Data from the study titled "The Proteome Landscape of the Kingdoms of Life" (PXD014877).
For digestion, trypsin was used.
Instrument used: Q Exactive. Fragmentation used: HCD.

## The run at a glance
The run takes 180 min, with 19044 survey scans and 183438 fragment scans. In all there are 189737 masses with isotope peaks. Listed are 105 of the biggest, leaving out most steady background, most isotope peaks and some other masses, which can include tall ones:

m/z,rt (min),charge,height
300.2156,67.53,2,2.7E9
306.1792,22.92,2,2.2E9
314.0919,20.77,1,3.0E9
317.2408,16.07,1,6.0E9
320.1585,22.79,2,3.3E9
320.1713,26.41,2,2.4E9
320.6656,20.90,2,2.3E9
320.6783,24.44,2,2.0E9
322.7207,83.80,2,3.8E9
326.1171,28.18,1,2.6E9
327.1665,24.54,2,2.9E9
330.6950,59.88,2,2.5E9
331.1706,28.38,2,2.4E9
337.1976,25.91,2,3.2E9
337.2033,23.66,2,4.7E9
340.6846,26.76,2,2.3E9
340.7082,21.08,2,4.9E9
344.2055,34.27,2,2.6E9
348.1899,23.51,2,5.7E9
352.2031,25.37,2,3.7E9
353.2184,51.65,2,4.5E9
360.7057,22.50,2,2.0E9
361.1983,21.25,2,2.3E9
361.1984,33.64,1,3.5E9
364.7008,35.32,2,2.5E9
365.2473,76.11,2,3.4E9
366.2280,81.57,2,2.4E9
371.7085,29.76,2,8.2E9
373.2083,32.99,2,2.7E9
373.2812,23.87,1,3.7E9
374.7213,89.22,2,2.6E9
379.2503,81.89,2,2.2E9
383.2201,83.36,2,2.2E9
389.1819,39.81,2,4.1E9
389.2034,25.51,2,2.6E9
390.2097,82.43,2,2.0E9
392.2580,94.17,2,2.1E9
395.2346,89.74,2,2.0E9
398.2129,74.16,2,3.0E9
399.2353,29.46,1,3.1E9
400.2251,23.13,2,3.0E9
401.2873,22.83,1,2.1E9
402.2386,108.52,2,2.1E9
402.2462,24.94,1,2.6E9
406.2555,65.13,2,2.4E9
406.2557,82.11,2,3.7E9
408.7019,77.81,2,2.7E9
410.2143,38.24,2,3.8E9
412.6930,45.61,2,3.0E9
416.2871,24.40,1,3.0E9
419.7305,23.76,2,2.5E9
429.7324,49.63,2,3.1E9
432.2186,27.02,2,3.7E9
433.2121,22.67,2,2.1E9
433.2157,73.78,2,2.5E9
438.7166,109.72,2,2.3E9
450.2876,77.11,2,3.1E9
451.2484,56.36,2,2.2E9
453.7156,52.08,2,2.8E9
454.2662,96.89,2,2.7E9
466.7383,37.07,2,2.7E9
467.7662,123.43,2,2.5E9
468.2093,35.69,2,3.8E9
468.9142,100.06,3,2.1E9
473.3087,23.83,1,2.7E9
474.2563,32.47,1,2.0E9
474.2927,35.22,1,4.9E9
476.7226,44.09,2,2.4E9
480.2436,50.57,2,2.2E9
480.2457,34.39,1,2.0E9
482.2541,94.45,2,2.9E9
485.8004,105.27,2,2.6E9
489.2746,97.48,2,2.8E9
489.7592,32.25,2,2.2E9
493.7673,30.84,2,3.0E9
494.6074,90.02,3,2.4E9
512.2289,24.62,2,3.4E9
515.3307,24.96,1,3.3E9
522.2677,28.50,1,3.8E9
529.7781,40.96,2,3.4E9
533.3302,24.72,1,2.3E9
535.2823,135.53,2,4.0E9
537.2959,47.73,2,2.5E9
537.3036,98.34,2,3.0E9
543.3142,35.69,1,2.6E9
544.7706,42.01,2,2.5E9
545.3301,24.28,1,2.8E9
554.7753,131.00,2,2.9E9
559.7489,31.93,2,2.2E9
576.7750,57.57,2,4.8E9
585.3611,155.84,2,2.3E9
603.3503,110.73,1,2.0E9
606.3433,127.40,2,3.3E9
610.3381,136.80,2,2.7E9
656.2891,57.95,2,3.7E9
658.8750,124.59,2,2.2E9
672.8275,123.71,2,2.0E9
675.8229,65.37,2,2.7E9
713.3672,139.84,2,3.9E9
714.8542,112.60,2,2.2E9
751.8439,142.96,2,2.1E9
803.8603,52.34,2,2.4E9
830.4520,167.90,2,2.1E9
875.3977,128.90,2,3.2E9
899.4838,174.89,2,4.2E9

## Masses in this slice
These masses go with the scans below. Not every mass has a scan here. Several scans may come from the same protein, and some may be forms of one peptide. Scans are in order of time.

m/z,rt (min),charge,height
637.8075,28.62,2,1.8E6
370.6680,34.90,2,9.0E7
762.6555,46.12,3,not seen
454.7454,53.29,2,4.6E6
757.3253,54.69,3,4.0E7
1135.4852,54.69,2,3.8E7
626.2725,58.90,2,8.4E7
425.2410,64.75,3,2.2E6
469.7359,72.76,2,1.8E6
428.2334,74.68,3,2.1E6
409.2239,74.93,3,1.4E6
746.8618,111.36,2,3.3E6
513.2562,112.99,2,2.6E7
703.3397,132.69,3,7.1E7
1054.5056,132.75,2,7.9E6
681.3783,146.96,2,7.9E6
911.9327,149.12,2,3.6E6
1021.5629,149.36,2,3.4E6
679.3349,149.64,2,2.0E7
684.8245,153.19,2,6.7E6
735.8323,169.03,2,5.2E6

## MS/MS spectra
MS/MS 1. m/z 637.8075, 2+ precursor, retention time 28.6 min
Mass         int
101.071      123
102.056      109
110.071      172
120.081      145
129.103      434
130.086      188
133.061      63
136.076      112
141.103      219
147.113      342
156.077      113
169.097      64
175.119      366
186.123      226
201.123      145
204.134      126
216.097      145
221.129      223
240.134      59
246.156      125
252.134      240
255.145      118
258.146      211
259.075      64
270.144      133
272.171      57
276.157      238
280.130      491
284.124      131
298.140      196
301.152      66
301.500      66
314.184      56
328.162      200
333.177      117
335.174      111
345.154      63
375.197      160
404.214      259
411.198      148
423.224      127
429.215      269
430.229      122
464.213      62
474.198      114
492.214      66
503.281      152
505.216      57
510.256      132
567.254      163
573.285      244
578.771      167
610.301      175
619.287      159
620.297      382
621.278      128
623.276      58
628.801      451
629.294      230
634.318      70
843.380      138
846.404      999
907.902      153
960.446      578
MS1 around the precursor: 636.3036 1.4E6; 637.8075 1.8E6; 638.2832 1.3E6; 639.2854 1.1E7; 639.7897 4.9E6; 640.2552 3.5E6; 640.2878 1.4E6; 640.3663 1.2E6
Matched peaks: y1 147.113, y2 276.157, y3 333.177, y4 404.214, y5 503.281, y6 634.318, y8 846.404, y9 960.446, y10^2 573.285, b3 429.215, y1-H2O 129.103, y1-NH3 130.086, y2-H2O 258.146, b2-NH3 298.140, b3-H2O 411.198, b5-H2O 623.276, a1 102.056, precursor-H2O^2 628.801, precursor-NH3^2 629.294
Possible sequences:
1) EK[+57.0215]NPDMVAGEK | 70%
Protein: Eukaryotic translation initiation factor 2 subunit 2 (EIF2B, Q9DEQ6), if the peptide is right

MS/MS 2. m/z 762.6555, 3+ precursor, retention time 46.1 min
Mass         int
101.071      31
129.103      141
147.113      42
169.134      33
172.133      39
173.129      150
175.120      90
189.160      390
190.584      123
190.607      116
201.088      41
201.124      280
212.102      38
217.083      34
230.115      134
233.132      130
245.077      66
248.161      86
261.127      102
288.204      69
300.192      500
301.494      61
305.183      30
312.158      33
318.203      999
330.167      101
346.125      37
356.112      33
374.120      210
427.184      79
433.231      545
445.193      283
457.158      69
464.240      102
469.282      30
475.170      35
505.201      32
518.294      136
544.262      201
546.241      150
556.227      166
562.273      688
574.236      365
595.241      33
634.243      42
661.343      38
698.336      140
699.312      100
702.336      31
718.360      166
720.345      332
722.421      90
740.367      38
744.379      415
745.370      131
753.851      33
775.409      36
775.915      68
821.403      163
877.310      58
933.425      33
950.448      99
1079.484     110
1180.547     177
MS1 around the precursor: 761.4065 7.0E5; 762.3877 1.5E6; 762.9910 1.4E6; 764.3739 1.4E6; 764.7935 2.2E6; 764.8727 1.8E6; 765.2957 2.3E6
Matched peaks: y1 147.113, y2 248.161, y4 464.240, y6 720.345, y7 821.403, y8 950.448, y9 1079.484, y10 1180.547, b2 261.127, b4 505.201, b5 634.243, b8 877.310, y1-H2O 129.103, y6-H2O 702.336, y8-NH3 933.425, b3-CH4SO 312.158, a2 233.132, immonium Q 101.071
Possible sequences:
1) M[+15.9949]LDEEGADTQTEETQQSETK | 99%
Protein: Eukaryotic translation initiation factor 2 subunit 2 (EIF2B, Q9DEQ6)

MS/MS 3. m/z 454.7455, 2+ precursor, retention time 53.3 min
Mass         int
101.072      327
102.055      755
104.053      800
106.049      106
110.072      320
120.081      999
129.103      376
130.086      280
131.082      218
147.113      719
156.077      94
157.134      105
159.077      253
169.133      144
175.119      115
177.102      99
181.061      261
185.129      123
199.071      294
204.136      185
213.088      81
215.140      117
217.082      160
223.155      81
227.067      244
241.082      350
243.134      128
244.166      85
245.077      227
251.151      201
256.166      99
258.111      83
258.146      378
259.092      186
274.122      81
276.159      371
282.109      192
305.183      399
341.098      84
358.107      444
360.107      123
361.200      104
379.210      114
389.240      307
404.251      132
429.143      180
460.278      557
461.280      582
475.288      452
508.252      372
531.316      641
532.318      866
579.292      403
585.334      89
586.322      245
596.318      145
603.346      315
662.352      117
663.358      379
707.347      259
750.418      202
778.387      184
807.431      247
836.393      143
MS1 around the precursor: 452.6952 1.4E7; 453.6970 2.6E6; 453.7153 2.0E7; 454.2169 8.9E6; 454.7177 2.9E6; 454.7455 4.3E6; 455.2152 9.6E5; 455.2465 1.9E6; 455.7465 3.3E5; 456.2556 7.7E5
Matched peaks: y1 147.113, y2 204.136, y3 305.183, y4 404.251, y5 475.288, y6 603.346, y7 750.418, y8 807.431, b2 159.077, y1-H2O 129.103, y1-NH3 130.086, y6-H2O 585.334, y6-NH3 586.322, a2 131.082, int(VTG) 258.146, immonium Q 101.072, immonium F 120.081
Possible sequences:
1) TGFQAVTGK | 99%
Protein: Eukaryotic translation initiation factor 2 subunit 2 (EIF2B, Q9DEQ6)

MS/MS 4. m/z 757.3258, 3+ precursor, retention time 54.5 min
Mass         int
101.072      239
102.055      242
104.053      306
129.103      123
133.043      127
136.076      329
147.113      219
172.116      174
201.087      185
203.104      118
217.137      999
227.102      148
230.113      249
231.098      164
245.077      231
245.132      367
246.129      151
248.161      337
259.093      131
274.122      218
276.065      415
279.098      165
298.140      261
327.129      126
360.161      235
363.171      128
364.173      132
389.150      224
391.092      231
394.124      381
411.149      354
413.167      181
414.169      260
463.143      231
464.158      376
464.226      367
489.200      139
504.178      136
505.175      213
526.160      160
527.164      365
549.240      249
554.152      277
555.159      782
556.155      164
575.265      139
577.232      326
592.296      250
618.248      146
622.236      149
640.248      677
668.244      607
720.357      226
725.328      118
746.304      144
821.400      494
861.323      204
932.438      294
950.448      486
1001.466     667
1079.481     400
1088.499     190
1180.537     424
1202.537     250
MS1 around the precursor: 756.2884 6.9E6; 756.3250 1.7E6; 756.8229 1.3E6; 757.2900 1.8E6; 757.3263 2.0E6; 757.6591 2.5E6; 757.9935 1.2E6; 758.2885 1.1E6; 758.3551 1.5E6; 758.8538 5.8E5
Relative to scan 2, this peptide measures about 15.99 Da lighter. Recurring here: that scan's y1, y2, y6, y7, y8, y9 and y10. Moved by the same mass: that scan's b2 to 245.132, b4 to 489.200, b5 to 618.248, b8 to 861.323.
Matched peaks: y1 147.113, y2 248.161, y5 592.296, y6 720.357, y7 821.400, y8 950.448, y9 1079.481, y10 1180.537, b2 245.132, b3 360.161, b4 489.200, b5 618.248, b7 746.304, b8 861.323, y1-H2O 129.103, y5-NH3 575.265, y8-H2O 932.438, a2 217.137, immonium Q 101.072, immonium E 102.055, immonium M 104.053
Possible sequences:
1) MLDEEGADTQTEETQQSETK | 99%
Protein: Eukaryotic translation initiation factor 2 subunit 2 (EIF2B, Q9DEQ6)

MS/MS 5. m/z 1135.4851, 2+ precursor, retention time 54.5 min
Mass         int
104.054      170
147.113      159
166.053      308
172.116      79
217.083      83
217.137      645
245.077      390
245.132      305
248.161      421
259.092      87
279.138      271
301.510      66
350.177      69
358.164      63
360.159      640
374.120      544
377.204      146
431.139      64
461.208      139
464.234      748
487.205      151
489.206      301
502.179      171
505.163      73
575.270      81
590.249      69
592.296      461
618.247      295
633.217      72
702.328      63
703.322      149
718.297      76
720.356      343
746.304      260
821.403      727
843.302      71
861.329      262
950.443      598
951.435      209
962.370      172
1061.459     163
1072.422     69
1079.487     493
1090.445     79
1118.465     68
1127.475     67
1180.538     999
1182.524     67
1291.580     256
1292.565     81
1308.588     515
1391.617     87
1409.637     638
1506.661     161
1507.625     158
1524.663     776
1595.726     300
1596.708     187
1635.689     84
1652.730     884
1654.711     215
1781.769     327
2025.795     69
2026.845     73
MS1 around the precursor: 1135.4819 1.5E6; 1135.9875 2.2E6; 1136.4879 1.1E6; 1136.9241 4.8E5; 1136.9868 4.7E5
The same neutral mass as scan 4, at another charge and at about the same time. The peaks in common include scan 4's y1, y2, y5, y6, y7, y8, y9 and y10.
Matched peaks: y1 147.113, y2 248.161, y3 377.204, y4 464.234, y5 592.296, y6 720.356, y7 821.403, y8 950.443, y9 1079.487, y10 1180.538, y11 1308.588, y12 1409.637, y13 1524.663, y14 1595.726, y15 1652.730, y16 1781.769, b2 245.132, b3 360.159, b4 489.206, b5 618.247, b7 746.304, b8 861.329, b9 962.370, b10 1090.445, y5-NH3 575.270, y6-NH3 703.322, y11-NH3 1291.580, y12-H2O 1391.617, y13-H2O 1506.661, y13-NH3 1507.625, y15-NH3 1635.689, b10-H2O 1072.422, a2 217.137, a4 461.208, a5 590.249, int(DT) 217.083, int(DE) 245.077, int(EE) 259.092, int(LDE) 358.164, int(DEE) 374.120, int(DEEG) 431.139, int(LDEE) 487.205, immonium M 104.054
Possible sequences:
1) MLDEEGADTQTEETQQSETK | 99%
Protein: Eukaryotic translation initiation factor 2 subunit 2 (EIF2B, Q9DEQ6)

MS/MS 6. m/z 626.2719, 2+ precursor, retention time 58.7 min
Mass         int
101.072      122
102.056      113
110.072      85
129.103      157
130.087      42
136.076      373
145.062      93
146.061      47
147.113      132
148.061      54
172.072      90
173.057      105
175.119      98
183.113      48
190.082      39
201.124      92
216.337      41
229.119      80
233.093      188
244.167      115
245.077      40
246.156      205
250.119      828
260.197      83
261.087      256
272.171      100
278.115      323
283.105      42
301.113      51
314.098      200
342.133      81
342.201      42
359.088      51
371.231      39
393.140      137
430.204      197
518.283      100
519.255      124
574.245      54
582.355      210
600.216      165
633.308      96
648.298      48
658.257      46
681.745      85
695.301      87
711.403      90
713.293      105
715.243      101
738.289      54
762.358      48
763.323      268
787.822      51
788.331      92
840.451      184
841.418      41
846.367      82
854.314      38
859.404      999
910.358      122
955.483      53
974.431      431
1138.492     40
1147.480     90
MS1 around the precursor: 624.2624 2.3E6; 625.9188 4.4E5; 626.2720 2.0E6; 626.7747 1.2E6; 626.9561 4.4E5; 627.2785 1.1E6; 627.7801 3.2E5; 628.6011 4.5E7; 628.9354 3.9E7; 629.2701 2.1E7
Matched peaks: y1 147.113, y2 260.197, y4 518.283, y5 633.308, y6 762.358, y7 859.404, y7^2 430.204, y8 974.431, b2 278.115, b3 393.140, y1-H2O 129.103, y1-NH3 130.087, y3-H2O 371.231, b2-NH3 261.087, a2 250.119, int(ED) 245.077, int(PEDEE) 600.216, immonium E 102.056, immonium Y 136.076
Possible sequences:
1) NYDPEDEELK | 99%
Protein: Coiled-coil domain containing 12 (CCDC12, A0A8V1A614)

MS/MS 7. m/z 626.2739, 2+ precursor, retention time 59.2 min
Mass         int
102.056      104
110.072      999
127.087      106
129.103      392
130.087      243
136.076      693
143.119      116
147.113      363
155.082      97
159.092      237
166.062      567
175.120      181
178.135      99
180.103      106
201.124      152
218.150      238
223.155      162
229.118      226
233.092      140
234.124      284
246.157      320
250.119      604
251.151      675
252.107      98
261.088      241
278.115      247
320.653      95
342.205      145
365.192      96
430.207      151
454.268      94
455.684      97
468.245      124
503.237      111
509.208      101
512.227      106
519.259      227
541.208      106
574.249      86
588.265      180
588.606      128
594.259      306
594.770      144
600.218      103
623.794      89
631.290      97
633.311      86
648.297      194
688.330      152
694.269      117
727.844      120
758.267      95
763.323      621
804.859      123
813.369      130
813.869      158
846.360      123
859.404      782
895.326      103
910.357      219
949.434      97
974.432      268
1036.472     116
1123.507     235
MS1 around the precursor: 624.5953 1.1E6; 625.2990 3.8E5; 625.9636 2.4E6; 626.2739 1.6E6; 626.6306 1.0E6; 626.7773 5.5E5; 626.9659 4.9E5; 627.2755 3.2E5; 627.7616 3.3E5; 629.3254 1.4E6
The same precursor as scan 6. Shared peaks include that scan's b2, y1, y5, y7, y7^2 and y8.
Matched peaks: y1 147.113, y5 633.311, y7 859.404, y7^2 430.207, y8 974.432, b2 278.115, y1-H2O 129.103, y1-NH3 130.087, b2-NH3 261.088, a2 250.119, int(PEDEE) 600.218, immonium E 102.056, immonium Y 136.076
Possible sequences:
1) NYDPEDEELK | 85%
2) LDLM[+15.9949]DEGTDAR | 5%
Different peptides fit this precursor.
Protein: Coiled-coil domain containing 12 (CCDC12, A0A8V1A614)

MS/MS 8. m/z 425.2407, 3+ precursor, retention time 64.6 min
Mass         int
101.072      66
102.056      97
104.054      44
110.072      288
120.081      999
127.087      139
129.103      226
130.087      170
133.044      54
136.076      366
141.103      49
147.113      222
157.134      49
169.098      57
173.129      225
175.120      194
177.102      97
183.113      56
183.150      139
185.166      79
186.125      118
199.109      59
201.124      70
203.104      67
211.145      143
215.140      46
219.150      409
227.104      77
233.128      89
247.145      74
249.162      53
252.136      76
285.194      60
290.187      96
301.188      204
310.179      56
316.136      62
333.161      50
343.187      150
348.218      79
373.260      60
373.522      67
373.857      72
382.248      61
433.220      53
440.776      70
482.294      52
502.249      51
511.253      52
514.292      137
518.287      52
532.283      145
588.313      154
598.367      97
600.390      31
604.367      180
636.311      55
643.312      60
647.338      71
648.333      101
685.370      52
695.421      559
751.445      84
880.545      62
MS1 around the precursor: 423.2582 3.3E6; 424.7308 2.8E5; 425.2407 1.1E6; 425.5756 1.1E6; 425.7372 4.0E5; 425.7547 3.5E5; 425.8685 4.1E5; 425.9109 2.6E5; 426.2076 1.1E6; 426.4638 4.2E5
Matched peaks: y1 175.120, y3 373.260, y5 598.367, y6 695.421, y6^2 348.218, y7 880.545, y7^2 440.776, y8^2 514.292, b2 247.145, y8-CH4SO^2 482.294, a2 219.150, immonium Q 101.072, immonium M 104.054, immonium F 120.081
Possible sequences:
1) FVM[+15.9949]K[+57.0215]PPQVVR | 90%
Protein: Eukaryotic translation initiation factor 2 subunit 2 (EIF2B, Q9DEQ6)

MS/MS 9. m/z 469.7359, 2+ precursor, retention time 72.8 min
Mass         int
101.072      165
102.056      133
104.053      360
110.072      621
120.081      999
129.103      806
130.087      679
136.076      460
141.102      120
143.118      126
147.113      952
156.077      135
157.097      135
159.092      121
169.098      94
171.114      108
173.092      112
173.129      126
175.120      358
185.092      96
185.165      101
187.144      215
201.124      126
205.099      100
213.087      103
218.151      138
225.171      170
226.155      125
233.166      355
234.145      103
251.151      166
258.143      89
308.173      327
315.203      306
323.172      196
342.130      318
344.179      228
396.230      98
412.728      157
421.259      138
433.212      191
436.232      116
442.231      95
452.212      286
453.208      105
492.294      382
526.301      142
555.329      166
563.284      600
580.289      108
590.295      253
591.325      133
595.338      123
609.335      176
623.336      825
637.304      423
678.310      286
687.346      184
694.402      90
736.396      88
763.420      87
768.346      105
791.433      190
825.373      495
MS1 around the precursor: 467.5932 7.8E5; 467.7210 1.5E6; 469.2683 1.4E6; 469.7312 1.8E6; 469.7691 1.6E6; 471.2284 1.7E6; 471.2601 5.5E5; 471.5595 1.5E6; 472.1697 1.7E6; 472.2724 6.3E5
Matched peaks: y1 147.113, y2 234.145, y5 563.284, y6 678.310, y7 825.373, y1-H2O 129.103, y1-NH3 130.087, a2 233.166, immonium M 104.053, immonium F 120.081
Possible sequences:
1) IFDPTMSK | 85%
Protein: Eukaryotic translation initiation factor 2 subunit 2 (EIF2B, Q9DEQ6)

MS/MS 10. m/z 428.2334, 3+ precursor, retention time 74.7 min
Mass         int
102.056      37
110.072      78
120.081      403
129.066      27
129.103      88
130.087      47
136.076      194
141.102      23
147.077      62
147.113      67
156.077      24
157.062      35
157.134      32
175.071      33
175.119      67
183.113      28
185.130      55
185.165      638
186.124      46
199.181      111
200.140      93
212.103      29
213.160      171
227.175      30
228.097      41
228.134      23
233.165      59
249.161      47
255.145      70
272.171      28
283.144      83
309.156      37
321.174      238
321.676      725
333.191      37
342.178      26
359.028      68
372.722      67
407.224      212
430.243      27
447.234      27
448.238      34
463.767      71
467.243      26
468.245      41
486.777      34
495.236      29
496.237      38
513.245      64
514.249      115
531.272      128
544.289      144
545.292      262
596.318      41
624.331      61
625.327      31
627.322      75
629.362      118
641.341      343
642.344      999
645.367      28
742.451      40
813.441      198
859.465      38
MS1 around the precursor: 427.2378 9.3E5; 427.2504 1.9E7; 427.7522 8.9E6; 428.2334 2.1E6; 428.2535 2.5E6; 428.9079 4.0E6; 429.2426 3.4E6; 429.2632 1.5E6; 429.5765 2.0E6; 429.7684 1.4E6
Matched peaks: y1 147.113, y5 645.367, y6^2 372.722, y7 859.465, y8^2 486.777, y1-H2O 129.103, y1-NH3 130.087, y2-H2O 200.140, b7-H2O^2 467.243, a2 283.144, immonium F 120.081, immonium Y 136.076
Possible sequences:
1) FYLDVK[+57.0215]QNAK | 40%
Protein: Transcriptional activator protein Pur-alpha (PURA, Q00577, Homo sapiens) (or a close relative), if the peptide is right

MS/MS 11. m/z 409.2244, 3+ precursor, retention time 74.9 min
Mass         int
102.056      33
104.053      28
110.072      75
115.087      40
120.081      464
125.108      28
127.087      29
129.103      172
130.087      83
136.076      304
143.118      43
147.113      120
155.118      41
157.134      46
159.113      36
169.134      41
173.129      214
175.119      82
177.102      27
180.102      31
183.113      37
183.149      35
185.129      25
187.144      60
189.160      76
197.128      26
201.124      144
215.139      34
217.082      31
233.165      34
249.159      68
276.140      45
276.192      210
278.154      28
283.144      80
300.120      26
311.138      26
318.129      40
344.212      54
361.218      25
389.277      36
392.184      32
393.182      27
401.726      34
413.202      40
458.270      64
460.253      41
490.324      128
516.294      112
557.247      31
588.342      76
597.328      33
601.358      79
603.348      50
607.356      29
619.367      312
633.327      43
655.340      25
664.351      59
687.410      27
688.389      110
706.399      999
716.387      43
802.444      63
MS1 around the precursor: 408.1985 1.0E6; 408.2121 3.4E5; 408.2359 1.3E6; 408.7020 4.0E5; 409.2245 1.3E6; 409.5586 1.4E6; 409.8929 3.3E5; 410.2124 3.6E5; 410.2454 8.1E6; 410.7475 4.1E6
Matched peaks: y1 147.113, y4 460.253, y5 588.342, y6 687.410, y6^2 344.212, y7 802.444, y7^2 401.726, y8^2 458.270, b2 311.138, y1-H2O 129.103, y1-NH3 130.087, y2-NH3 201.124, a2 283.144, int(YLD) 392.184, immonium F 120.081, immonium Y 136.076
Possible sequences:
1) FYLDVKQNAK | 99%
Protein: Transcriptional activator protein Pur-alpha (PURA, Q00577, Homo sapiens) (or a close relative)

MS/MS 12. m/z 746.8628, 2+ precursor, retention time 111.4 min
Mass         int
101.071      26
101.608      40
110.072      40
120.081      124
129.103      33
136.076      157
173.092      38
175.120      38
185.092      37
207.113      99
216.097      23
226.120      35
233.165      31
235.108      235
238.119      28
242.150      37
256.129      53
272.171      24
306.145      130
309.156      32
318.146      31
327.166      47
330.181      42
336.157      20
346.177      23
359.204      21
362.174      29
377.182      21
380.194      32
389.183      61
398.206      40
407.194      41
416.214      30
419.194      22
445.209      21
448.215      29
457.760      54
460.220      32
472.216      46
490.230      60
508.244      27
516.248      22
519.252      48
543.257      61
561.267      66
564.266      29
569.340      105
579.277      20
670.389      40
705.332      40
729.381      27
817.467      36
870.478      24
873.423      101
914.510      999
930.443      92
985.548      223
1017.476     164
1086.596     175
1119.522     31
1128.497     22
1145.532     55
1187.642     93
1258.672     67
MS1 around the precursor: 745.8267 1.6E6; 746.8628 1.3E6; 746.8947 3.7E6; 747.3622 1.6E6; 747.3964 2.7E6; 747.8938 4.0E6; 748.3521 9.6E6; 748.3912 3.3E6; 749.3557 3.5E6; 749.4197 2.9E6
Matched peaks: y1 175.120, y4 448.215, y5 519.252, y6 705.332, y8 873.423, y9 930.443, y10 1017.476, y11 1145.532, b2 235.108, y11-NH3 1128.497, y11-H2O^2 564.266, b3-H2O 330.181, a2 207.113, int(AGS) 216.097, int(GPA) 226.120, int(SLQS) 416.214, immonium Q 101.071, immonium F 120.081
Possible sequences:
1) FSLQSGPAWAGSER | 99%
Protein: Eukaryotic translation initiation factor 2 subunit 2 (EIF2B, Q9DEQ6)

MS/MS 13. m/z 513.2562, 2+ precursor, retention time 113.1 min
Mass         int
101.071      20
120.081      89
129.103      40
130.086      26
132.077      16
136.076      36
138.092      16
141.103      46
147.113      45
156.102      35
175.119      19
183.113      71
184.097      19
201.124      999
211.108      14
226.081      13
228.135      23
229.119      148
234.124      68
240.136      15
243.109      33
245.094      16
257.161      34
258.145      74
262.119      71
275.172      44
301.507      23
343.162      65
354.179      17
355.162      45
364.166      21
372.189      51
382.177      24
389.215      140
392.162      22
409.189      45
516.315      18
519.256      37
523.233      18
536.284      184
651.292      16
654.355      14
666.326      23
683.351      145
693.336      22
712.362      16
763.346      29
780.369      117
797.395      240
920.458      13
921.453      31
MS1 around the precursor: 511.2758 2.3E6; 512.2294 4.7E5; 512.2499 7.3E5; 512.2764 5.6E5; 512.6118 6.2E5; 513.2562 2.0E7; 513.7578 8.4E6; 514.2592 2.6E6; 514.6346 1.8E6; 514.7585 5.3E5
Matched peaks: y1 147.113, y2 275.172, y3 389.215, y4 536.284, y5 683.351, y6 797.395, b2 229.119, b3 343.162, y1-H2O 129.103, y1-NH3 130.086, y2-H2O 257.161, y2-NH3 258.145, y3-NH3 372.189, y4-NH3 519.256, y5-NH3 666.326, y6-NH3 780.369, b2-H2O 211.108, a2 201.124, int(LN) 228.135, int(NF-CO) 234.124, int(NQ) 243.109, int(NF) 262.119, int(NFF) 409.189, int(NFFN) 523.233, immonium Q 101.071, immonium F 120.081
Possible sequences:
1) DLNFFNQK | 99%
Protein: Eukaryotic translation initiation factor 2 subunit 2 (EIF2B, Q9DEQ6)

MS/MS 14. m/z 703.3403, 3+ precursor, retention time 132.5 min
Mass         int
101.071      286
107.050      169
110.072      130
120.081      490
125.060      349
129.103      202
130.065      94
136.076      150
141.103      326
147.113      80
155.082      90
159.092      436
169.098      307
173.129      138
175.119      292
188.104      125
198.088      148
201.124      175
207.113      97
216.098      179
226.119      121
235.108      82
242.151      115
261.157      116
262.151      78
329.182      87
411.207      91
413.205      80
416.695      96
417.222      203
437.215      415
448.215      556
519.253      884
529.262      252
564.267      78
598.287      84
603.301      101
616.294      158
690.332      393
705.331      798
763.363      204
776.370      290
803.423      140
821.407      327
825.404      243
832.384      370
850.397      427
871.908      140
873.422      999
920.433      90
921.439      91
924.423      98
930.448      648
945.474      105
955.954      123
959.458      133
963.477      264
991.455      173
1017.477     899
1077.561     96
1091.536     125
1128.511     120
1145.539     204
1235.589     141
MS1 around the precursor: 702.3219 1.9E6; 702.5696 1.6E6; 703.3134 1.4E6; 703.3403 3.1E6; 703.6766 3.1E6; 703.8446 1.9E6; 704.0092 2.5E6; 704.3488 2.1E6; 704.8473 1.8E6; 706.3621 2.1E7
Compared with scan 12, this peptide measures about 615.29 Da heavier. Shared peaks include scan 12's y1, y4, y5, y6, y8, y9, y10 and y11. Shifted by that mass: scan 12's b2 to 850.397 (b8 here).
Matched peaks: y1 175.119, y4 448.215, y5 519.253, y6 705.331, y7 776.370, y8 873.422, y8^2 437.215, y9 930.448, y10 1017.477, y11 1145.539, b5 529.262, b6 616.294, b7 763.363, b8 850.397, b9 963.477, b10 1091.536, b12 1235.589, y4-NH3^2 216.098, y11-NH3 1128.511, y11-H2O^2 564.267, b2-H2O 226.119, b6-H2O 598.287, b8-H2O 832.384, b8-H2O^2 416.695, b9-H2O 945.474, int(PA-CO) 141.103, int(GP) 155.082, int(PA) 169.098, int(IS-CO) 173.129, int(IS) 201.124, int(SF-CO) 207.113, int(SF) 235.108, int(LQ) 242.151, int(SLQ) 329.182, immonium Q 101.071, immonium F 120.081, immonium W 159.092
Possible sequences:
1) KDDGISFSLQSGPAWAGSER | 99%
Protein: Eukaryotic translation initiation factor 2 subunit 2 (EIF2B, Q9DEQ6)

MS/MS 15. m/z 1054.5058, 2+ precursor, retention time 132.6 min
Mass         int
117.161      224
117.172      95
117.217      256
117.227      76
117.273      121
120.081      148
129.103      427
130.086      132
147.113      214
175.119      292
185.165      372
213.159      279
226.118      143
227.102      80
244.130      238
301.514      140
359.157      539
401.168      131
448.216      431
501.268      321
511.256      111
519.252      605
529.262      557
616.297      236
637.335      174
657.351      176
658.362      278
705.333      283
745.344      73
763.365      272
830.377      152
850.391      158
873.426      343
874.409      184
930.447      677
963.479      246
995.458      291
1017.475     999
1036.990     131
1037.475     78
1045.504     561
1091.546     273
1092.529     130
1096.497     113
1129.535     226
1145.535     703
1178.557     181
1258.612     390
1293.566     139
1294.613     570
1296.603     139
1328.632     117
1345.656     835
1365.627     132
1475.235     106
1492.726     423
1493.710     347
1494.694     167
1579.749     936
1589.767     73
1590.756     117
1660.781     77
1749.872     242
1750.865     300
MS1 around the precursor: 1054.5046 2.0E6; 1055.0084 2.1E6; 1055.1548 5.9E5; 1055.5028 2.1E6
The same neutral mass as scan 14, in a different charge state and at about the same time. Recurring here: that scan's y1, y4, y5, y6, y8, y9, y10 and y11.
Matched peaks: y1 175.119, y4 448.216, y5 519.252, y6 705.333, y8 873.426, y9 930.447, y10 1017.475, y11 1145.535, y12 1258.612, y13 1345.656, y14 1492.726, y15 1579.749, y17 1749.872, b2 244.130, b3 359.157, b5 529.262, b6 616.297, b7 763.365, b8 850.391, b9 963.479, b10 1091.546, b11 1178.557, b15 1589.767, b16 1660.781, y13-NH3 1328.632, b2-H2O 226.118, b2-NH3 227.102, b5-H2O 511.256, b7-H2O 745.344, a5 501.268, precursor-H2O^2 1045.504, int(DDGI) 401.168, immonium F 120.081, y17 13C 1750.865
Possible sequences:
1) KDDGISFSLQSGPAWAGSER | 99%
Protein: Eukaryotic translation initiation factor 2 subunit 2 (EIF2B, Q9DEQ6)

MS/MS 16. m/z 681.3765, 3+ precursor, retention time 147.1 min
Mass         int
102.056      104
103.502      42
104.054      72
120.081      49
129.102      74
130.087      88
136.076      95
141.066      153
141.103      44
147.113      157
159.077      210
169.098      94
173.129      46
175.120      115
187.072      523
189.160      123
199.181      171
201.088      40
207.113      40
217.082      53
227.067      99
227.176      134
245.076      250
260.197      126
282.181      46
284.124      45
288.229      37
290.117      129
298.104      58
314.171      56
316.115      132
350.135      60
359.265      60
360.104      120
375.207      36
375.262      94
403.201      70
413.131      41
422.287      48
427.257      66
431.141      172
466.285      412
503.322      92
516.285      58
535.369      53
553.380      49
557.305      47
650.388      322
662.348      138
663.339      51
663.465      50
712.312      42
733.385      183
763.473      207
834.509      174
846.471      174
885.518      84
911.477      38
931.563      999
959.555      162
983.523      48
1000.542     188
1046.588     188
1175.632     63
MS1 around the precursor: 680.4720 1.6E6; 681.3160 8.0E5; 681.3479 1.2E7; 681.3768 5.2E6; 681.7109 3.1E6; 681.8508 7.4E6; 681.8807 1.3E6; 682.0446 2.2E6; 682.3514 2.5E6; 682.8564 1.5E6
Matched peaks: y1 147.113, y2 260.197, y3 359.265, y8 885.518, y9 1000.542, b2 227.176, b4 427.257, y1-H2O 129.102, y1-NH3 130.087, y9-NH3 983.523, b10-H2O 911.477, a2 199.181, immonium E 102.056
Possible sequences:
1) LLAELGTSGSIDGNNQLVIK | 90%
Protein: Eukaryotic translation initiation factor 2 subunit 2 (EIF2B, Q9DEQ6)

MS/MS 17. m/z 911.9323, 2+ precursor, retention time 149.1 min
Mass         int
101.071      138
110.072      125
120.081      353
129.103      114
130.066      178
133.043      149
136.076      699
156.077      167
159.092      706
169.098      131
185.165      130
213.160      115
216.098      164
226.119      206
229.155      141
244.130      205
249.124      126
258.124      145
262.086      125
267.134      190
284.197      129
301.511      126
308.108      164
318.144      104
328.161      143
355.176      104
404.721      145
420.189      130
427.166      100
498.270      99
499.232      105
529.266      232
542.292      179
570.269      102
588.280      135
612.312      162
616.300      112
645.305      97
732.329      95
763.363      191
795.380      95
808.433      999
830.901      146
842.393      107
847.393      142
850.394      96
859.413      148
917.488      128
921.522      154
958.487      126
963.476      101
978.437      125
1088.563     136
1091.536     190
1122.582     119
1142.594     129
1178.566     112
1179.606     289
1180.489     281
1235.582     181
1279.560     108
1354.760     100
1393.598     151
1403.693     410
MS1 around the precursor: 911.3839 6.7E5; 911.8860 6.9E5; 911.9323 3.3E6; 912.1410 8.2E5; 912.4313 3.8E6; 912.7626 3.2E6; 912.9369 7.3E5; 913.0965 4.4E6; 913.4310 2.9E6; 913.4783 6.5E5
Compared with scan 15, the neutral mass is about 285.15 Da lighter. Shared peaks include that scan's b2, b5, b6, b7, b8, b9, b10 and b11. Moved by the same mass: scan 15's y6 to 420.189 (y4 here), y8 to 588.280 (y6 here), y9 to 645.305 (y7 here), y10 to 732.329 (y8 here).
Matched peaks: y4 420.189, y6 588.280, y7 645.305, y8 732.329, b2 244.130, b5 529.266, b6 616.300, b7 763.363, b8 850.394, b9 963.476, b10 1091.536, b11 1178.566, b12 1235.582, b14 1403.693, b15^2 795.380, b16^2 830.901, b17^2 859.413, y3-H2O 216.098, y6-H2O 570.269, y9-H2O 842.393, b2-H2O 226.119, int(PAW) 355.176, immonium Q 101.071, immonium F 120.081, immonium W 159.092
Possible sequences:
1) KDDGISFSLQSGPAWAGS | 99%
Protein: Eukaryotic translation initiation factor 2 subunit 2 (EIF2B, Q9DEQ6)

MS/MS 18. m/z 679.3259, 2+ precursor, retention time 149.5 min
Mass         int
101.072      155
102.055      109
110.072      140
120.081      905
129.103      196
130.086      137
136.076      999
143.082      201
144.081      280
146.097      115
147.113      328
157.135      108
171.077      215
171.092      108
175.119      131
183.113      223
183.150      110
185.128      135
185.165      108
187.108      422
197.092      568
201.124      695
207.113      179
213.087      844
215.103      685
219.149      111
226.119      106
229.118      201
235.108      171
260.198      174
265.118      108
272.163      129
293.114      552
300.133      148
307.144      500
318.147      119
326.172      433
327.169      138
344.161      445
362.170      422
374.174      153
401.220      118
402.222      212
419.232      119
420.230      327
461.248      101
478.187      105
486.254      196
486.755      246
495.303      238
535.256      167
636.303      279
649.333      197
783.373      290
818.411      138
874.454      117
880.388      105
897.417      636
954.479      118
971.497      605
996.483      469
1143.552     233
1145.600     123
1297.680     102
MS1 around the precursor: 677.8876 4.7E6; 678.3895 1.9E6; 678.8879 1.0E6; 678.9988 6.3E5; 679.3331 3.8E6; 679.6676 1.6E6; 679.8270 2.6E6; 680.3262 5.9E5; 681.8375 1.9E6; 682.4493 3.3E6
Matched peaks: y1 147.113, y2 307.144, y3 420.230, y4 535.256, y5 636.303, y6 783.373, y7 897.417, y8 996.483, y9 1143.552, b2 215.103, b3 362.170, y1-H2O 129.103, y1-NH3 130.086, y7-NH3 880.388, b2-H2O 197.092, b3-H2O 344.161, a2 187.108, int(DI-CO) 201.124, int(SF-CO) 207.113, int(DI) 229.118, int(SF) 235.108, immonium F 120.081
Possible sequences:
1) [+26.0157]-TSFVNFTDIC[+57.0215]K | 85%
Protein: Eukaryotic translation initiation factor 2 subunit 2 (EIF2B, Q9DEQ6)

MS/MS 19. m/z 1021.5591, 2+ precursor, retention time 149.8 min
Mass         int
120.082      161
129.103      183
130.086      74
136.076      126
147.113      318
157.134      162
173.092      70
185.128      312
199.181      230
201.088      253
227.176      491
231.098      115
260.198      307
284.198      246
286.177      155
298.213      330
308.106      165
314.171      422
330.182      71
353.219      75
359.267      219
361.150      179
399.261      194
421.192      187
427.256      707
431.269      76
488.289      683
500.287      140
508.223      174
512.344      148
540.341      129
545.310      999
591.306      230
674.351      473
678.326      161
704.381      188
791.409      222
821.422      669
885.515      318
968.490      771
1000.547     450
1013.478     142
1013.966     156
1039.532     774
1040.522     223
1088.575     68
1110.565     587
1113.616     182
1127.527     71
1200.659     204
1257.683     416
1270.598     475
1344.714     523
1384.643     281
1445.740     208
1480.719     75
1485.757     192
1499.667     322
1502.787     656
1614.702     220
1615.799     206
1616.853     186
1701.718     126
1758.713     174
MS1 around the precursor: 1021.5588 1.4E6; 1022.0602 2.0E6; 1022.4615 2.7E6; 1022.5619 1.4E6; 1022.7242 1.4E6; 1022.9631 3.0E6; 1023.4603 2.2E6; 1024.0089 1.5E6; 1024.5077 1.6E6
Same neutral mass as scan 16, in a different charge state, but 3 min later. Recurring here: scan 16's b2, b4, y1, y2, y3, y8 and y9.
Matched peaks: y1 147.113, y2 260.198, y3 359.267, y8 885.515, y9 1000.547, y10 1113.616, y11 1200.659, y12 1257.683, y13 1344.714, y15 1502.787, b2 227.176, b3 298.213, b4 427.256, b5 540.341, y1-H2O 129.103, y1-NH3 130.086, y15-NH3 1485.757, a2 199.181, a4 399.261, a5 512.344, int(LAE) 314.171
Possible sequences:
1) LLAELGTSGSIDGNNQLVIK | 99%
Protein: Eukaryotic translation initiation factor 2 subunit 2 (EIF2B, Q9DEQ6)

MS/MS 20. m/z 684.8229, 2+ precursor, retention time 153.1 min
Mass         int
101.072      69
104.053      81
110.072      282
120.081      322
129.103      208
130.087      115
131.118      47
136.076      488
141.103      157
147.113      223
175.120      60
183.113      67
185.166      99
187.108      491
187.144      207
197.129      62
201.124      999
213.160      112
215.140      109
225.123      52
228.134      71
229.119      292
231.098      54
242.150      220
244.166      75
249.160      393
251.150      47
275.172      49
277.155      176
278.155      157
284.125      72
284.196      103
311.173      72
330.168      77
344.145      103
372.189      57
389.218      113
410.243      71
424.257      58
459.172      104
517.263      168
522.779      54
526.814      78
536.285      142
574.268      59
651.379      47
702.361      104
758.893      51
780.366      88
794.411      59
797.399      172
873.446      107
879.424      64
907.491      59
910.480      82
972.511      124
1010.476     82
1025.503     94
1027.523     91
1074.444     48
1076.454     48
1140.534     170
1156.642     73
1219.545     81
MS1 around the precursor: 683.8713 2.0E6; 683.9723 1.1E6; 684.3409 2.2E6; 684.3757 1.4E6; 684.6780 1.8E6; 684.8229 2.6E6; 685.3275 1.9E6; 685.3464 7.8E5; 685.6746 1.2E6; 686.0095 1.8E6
Against scan 13, this peptide measures about 343.13 Da heavier. Recurring here: that scan's b2, y1, y2, y3, y4 and y6.
Matched peaks: y1 147.113, y2 275.172, y3 389.218, y4 536.285, y6 797.399, y7 910.480, y8 1025.503, y9 1140.534, b2 229.119, b3 344.145, b4 459.172, y1-H2O 129.103, y1-NH3 130.087, y3-NH3 372.189, y6-NH3 780.366, a2 201.124, immonium Q 101.072, immonium F 120.081
Possible sequences:
1) DLDDLNFFNQK | 99%
Protein: Eukaryotic translation initiation factor 2 subunit 2 (EIF2B, Q9DEQ6)

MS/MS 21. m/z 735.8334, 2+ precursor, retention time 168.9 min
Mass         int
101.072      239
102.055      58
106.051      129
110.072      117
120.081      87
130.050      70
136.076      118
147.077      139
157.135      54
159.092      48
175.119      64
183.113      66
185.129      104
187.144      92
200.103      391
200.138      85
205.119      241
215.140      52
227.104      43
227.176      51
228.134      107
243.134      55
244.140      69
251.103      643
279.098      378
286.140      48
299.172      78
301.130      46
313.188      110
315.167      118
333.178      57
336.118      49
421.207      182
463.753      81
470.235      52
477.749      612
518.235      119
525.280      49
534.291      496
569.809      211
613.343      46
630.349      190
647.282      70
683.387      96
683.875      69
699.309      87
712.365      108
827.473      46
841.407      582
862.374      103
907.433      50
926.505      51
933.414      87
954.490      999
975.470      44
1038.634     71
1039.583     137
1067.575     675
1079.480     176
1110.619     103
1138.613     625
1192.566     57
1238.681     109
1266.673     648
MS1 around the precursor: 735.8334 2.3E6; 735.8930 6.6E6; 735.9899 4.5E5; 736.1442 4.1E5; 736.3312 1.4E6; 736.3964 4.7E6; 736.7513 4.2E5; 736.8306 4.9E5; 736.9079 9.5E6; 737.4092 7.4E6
Matched peaks: y1 147.077, y4 518.235, y5 647.282, y7 907.433, y9 1079.480, y10 1192.566, b2 279.098, y1-NH3 130.050, y2-H2O 200.103, a2 251.103, immonium Q 101.072, immonium E 102.055, immonium H 110.072, immonium F 120.081, immonium Y 136.076
Possible sequences:
1) DYLGDFIEHYAQ | 80%
Protein: Transcriptional activator protein Pur-alpha (PURA, Q00577, Homo sapiens) (or a close relative), if the peptide is right

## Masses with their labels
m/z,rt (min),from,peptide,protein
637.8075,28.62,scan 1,EK[+57.0215]NPDMVAGEK (uncertain),"EIF2B, if the peptide is right"
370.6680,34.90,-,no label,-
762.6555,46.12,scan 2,M[+15.9949]LDEEGADTQTEETQQSETK,EIF2B
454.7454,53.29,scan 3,TGFQAVTGK,EIF2B
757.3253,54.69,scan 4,MLDEEGADTQTEETQQSETK,EIF2B
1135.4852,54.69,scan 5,MLDEEGADTQTEETQQSETK,EIF2B
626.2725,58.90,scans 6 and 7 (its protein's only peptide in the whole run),NYDPEDEELK,CCDC12 (rests on one peptide)
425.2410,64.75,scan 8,FVM[+15.9949]K[+57.0215]PPQVVR,EIF2B
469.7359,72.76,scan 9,IFDPTMSK,EIF2B
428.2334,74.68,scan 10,FYLDVK[+57.0215]QNAK (only a guess),"PURA (or a close relative), if the peptide is right"
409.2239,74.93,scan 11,FYLDVKQNAK,PURA (or a close relative)
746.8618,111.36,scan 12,FSLQSGPAWAGSER,EIF2B
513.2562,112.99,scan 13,DLNFFNQK,EIF2B
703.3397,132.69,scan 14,KDDGISFSLQSGPAWAGSER,EIF2B
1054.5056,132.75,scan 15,KDDGISFSLQSGPAWAGSER,EIF2B
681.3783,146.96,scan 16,LLAELGTSGSIDGNNQLVIK,EIF2B
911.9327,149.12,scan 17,KDDGISFSLQSGPAWAGS,EIF2B
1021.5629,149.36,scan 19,LLAELGTSGSIDGNNQLVIK,EIF2B
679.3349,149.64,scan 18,[+26.0157]-TSFVNFTDIC[+57.0215]K,EIF2B
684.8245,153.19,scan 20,DLDDLNFFNQK,EIF2B
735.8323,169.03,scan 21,DYLGDFIEHYAQ (uncertain),"PURA (or a close relative), if the peptide is right"

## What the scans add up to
- Scans 2, 3, 4, 5, 8, 9, 12, 13, 14, 15, 16, 17, 18, 19 and 20: 11 peptides of Eukaryotic translation initiation factor 2 subunit 2 (EIF2B, Q9DEQ6). These scans cover residues 7-14, 24-43, 70-80, 154-173, 203-212, 218-228, 241-260 and 317-325 of its 334 residues. Scan 1 may belong here too.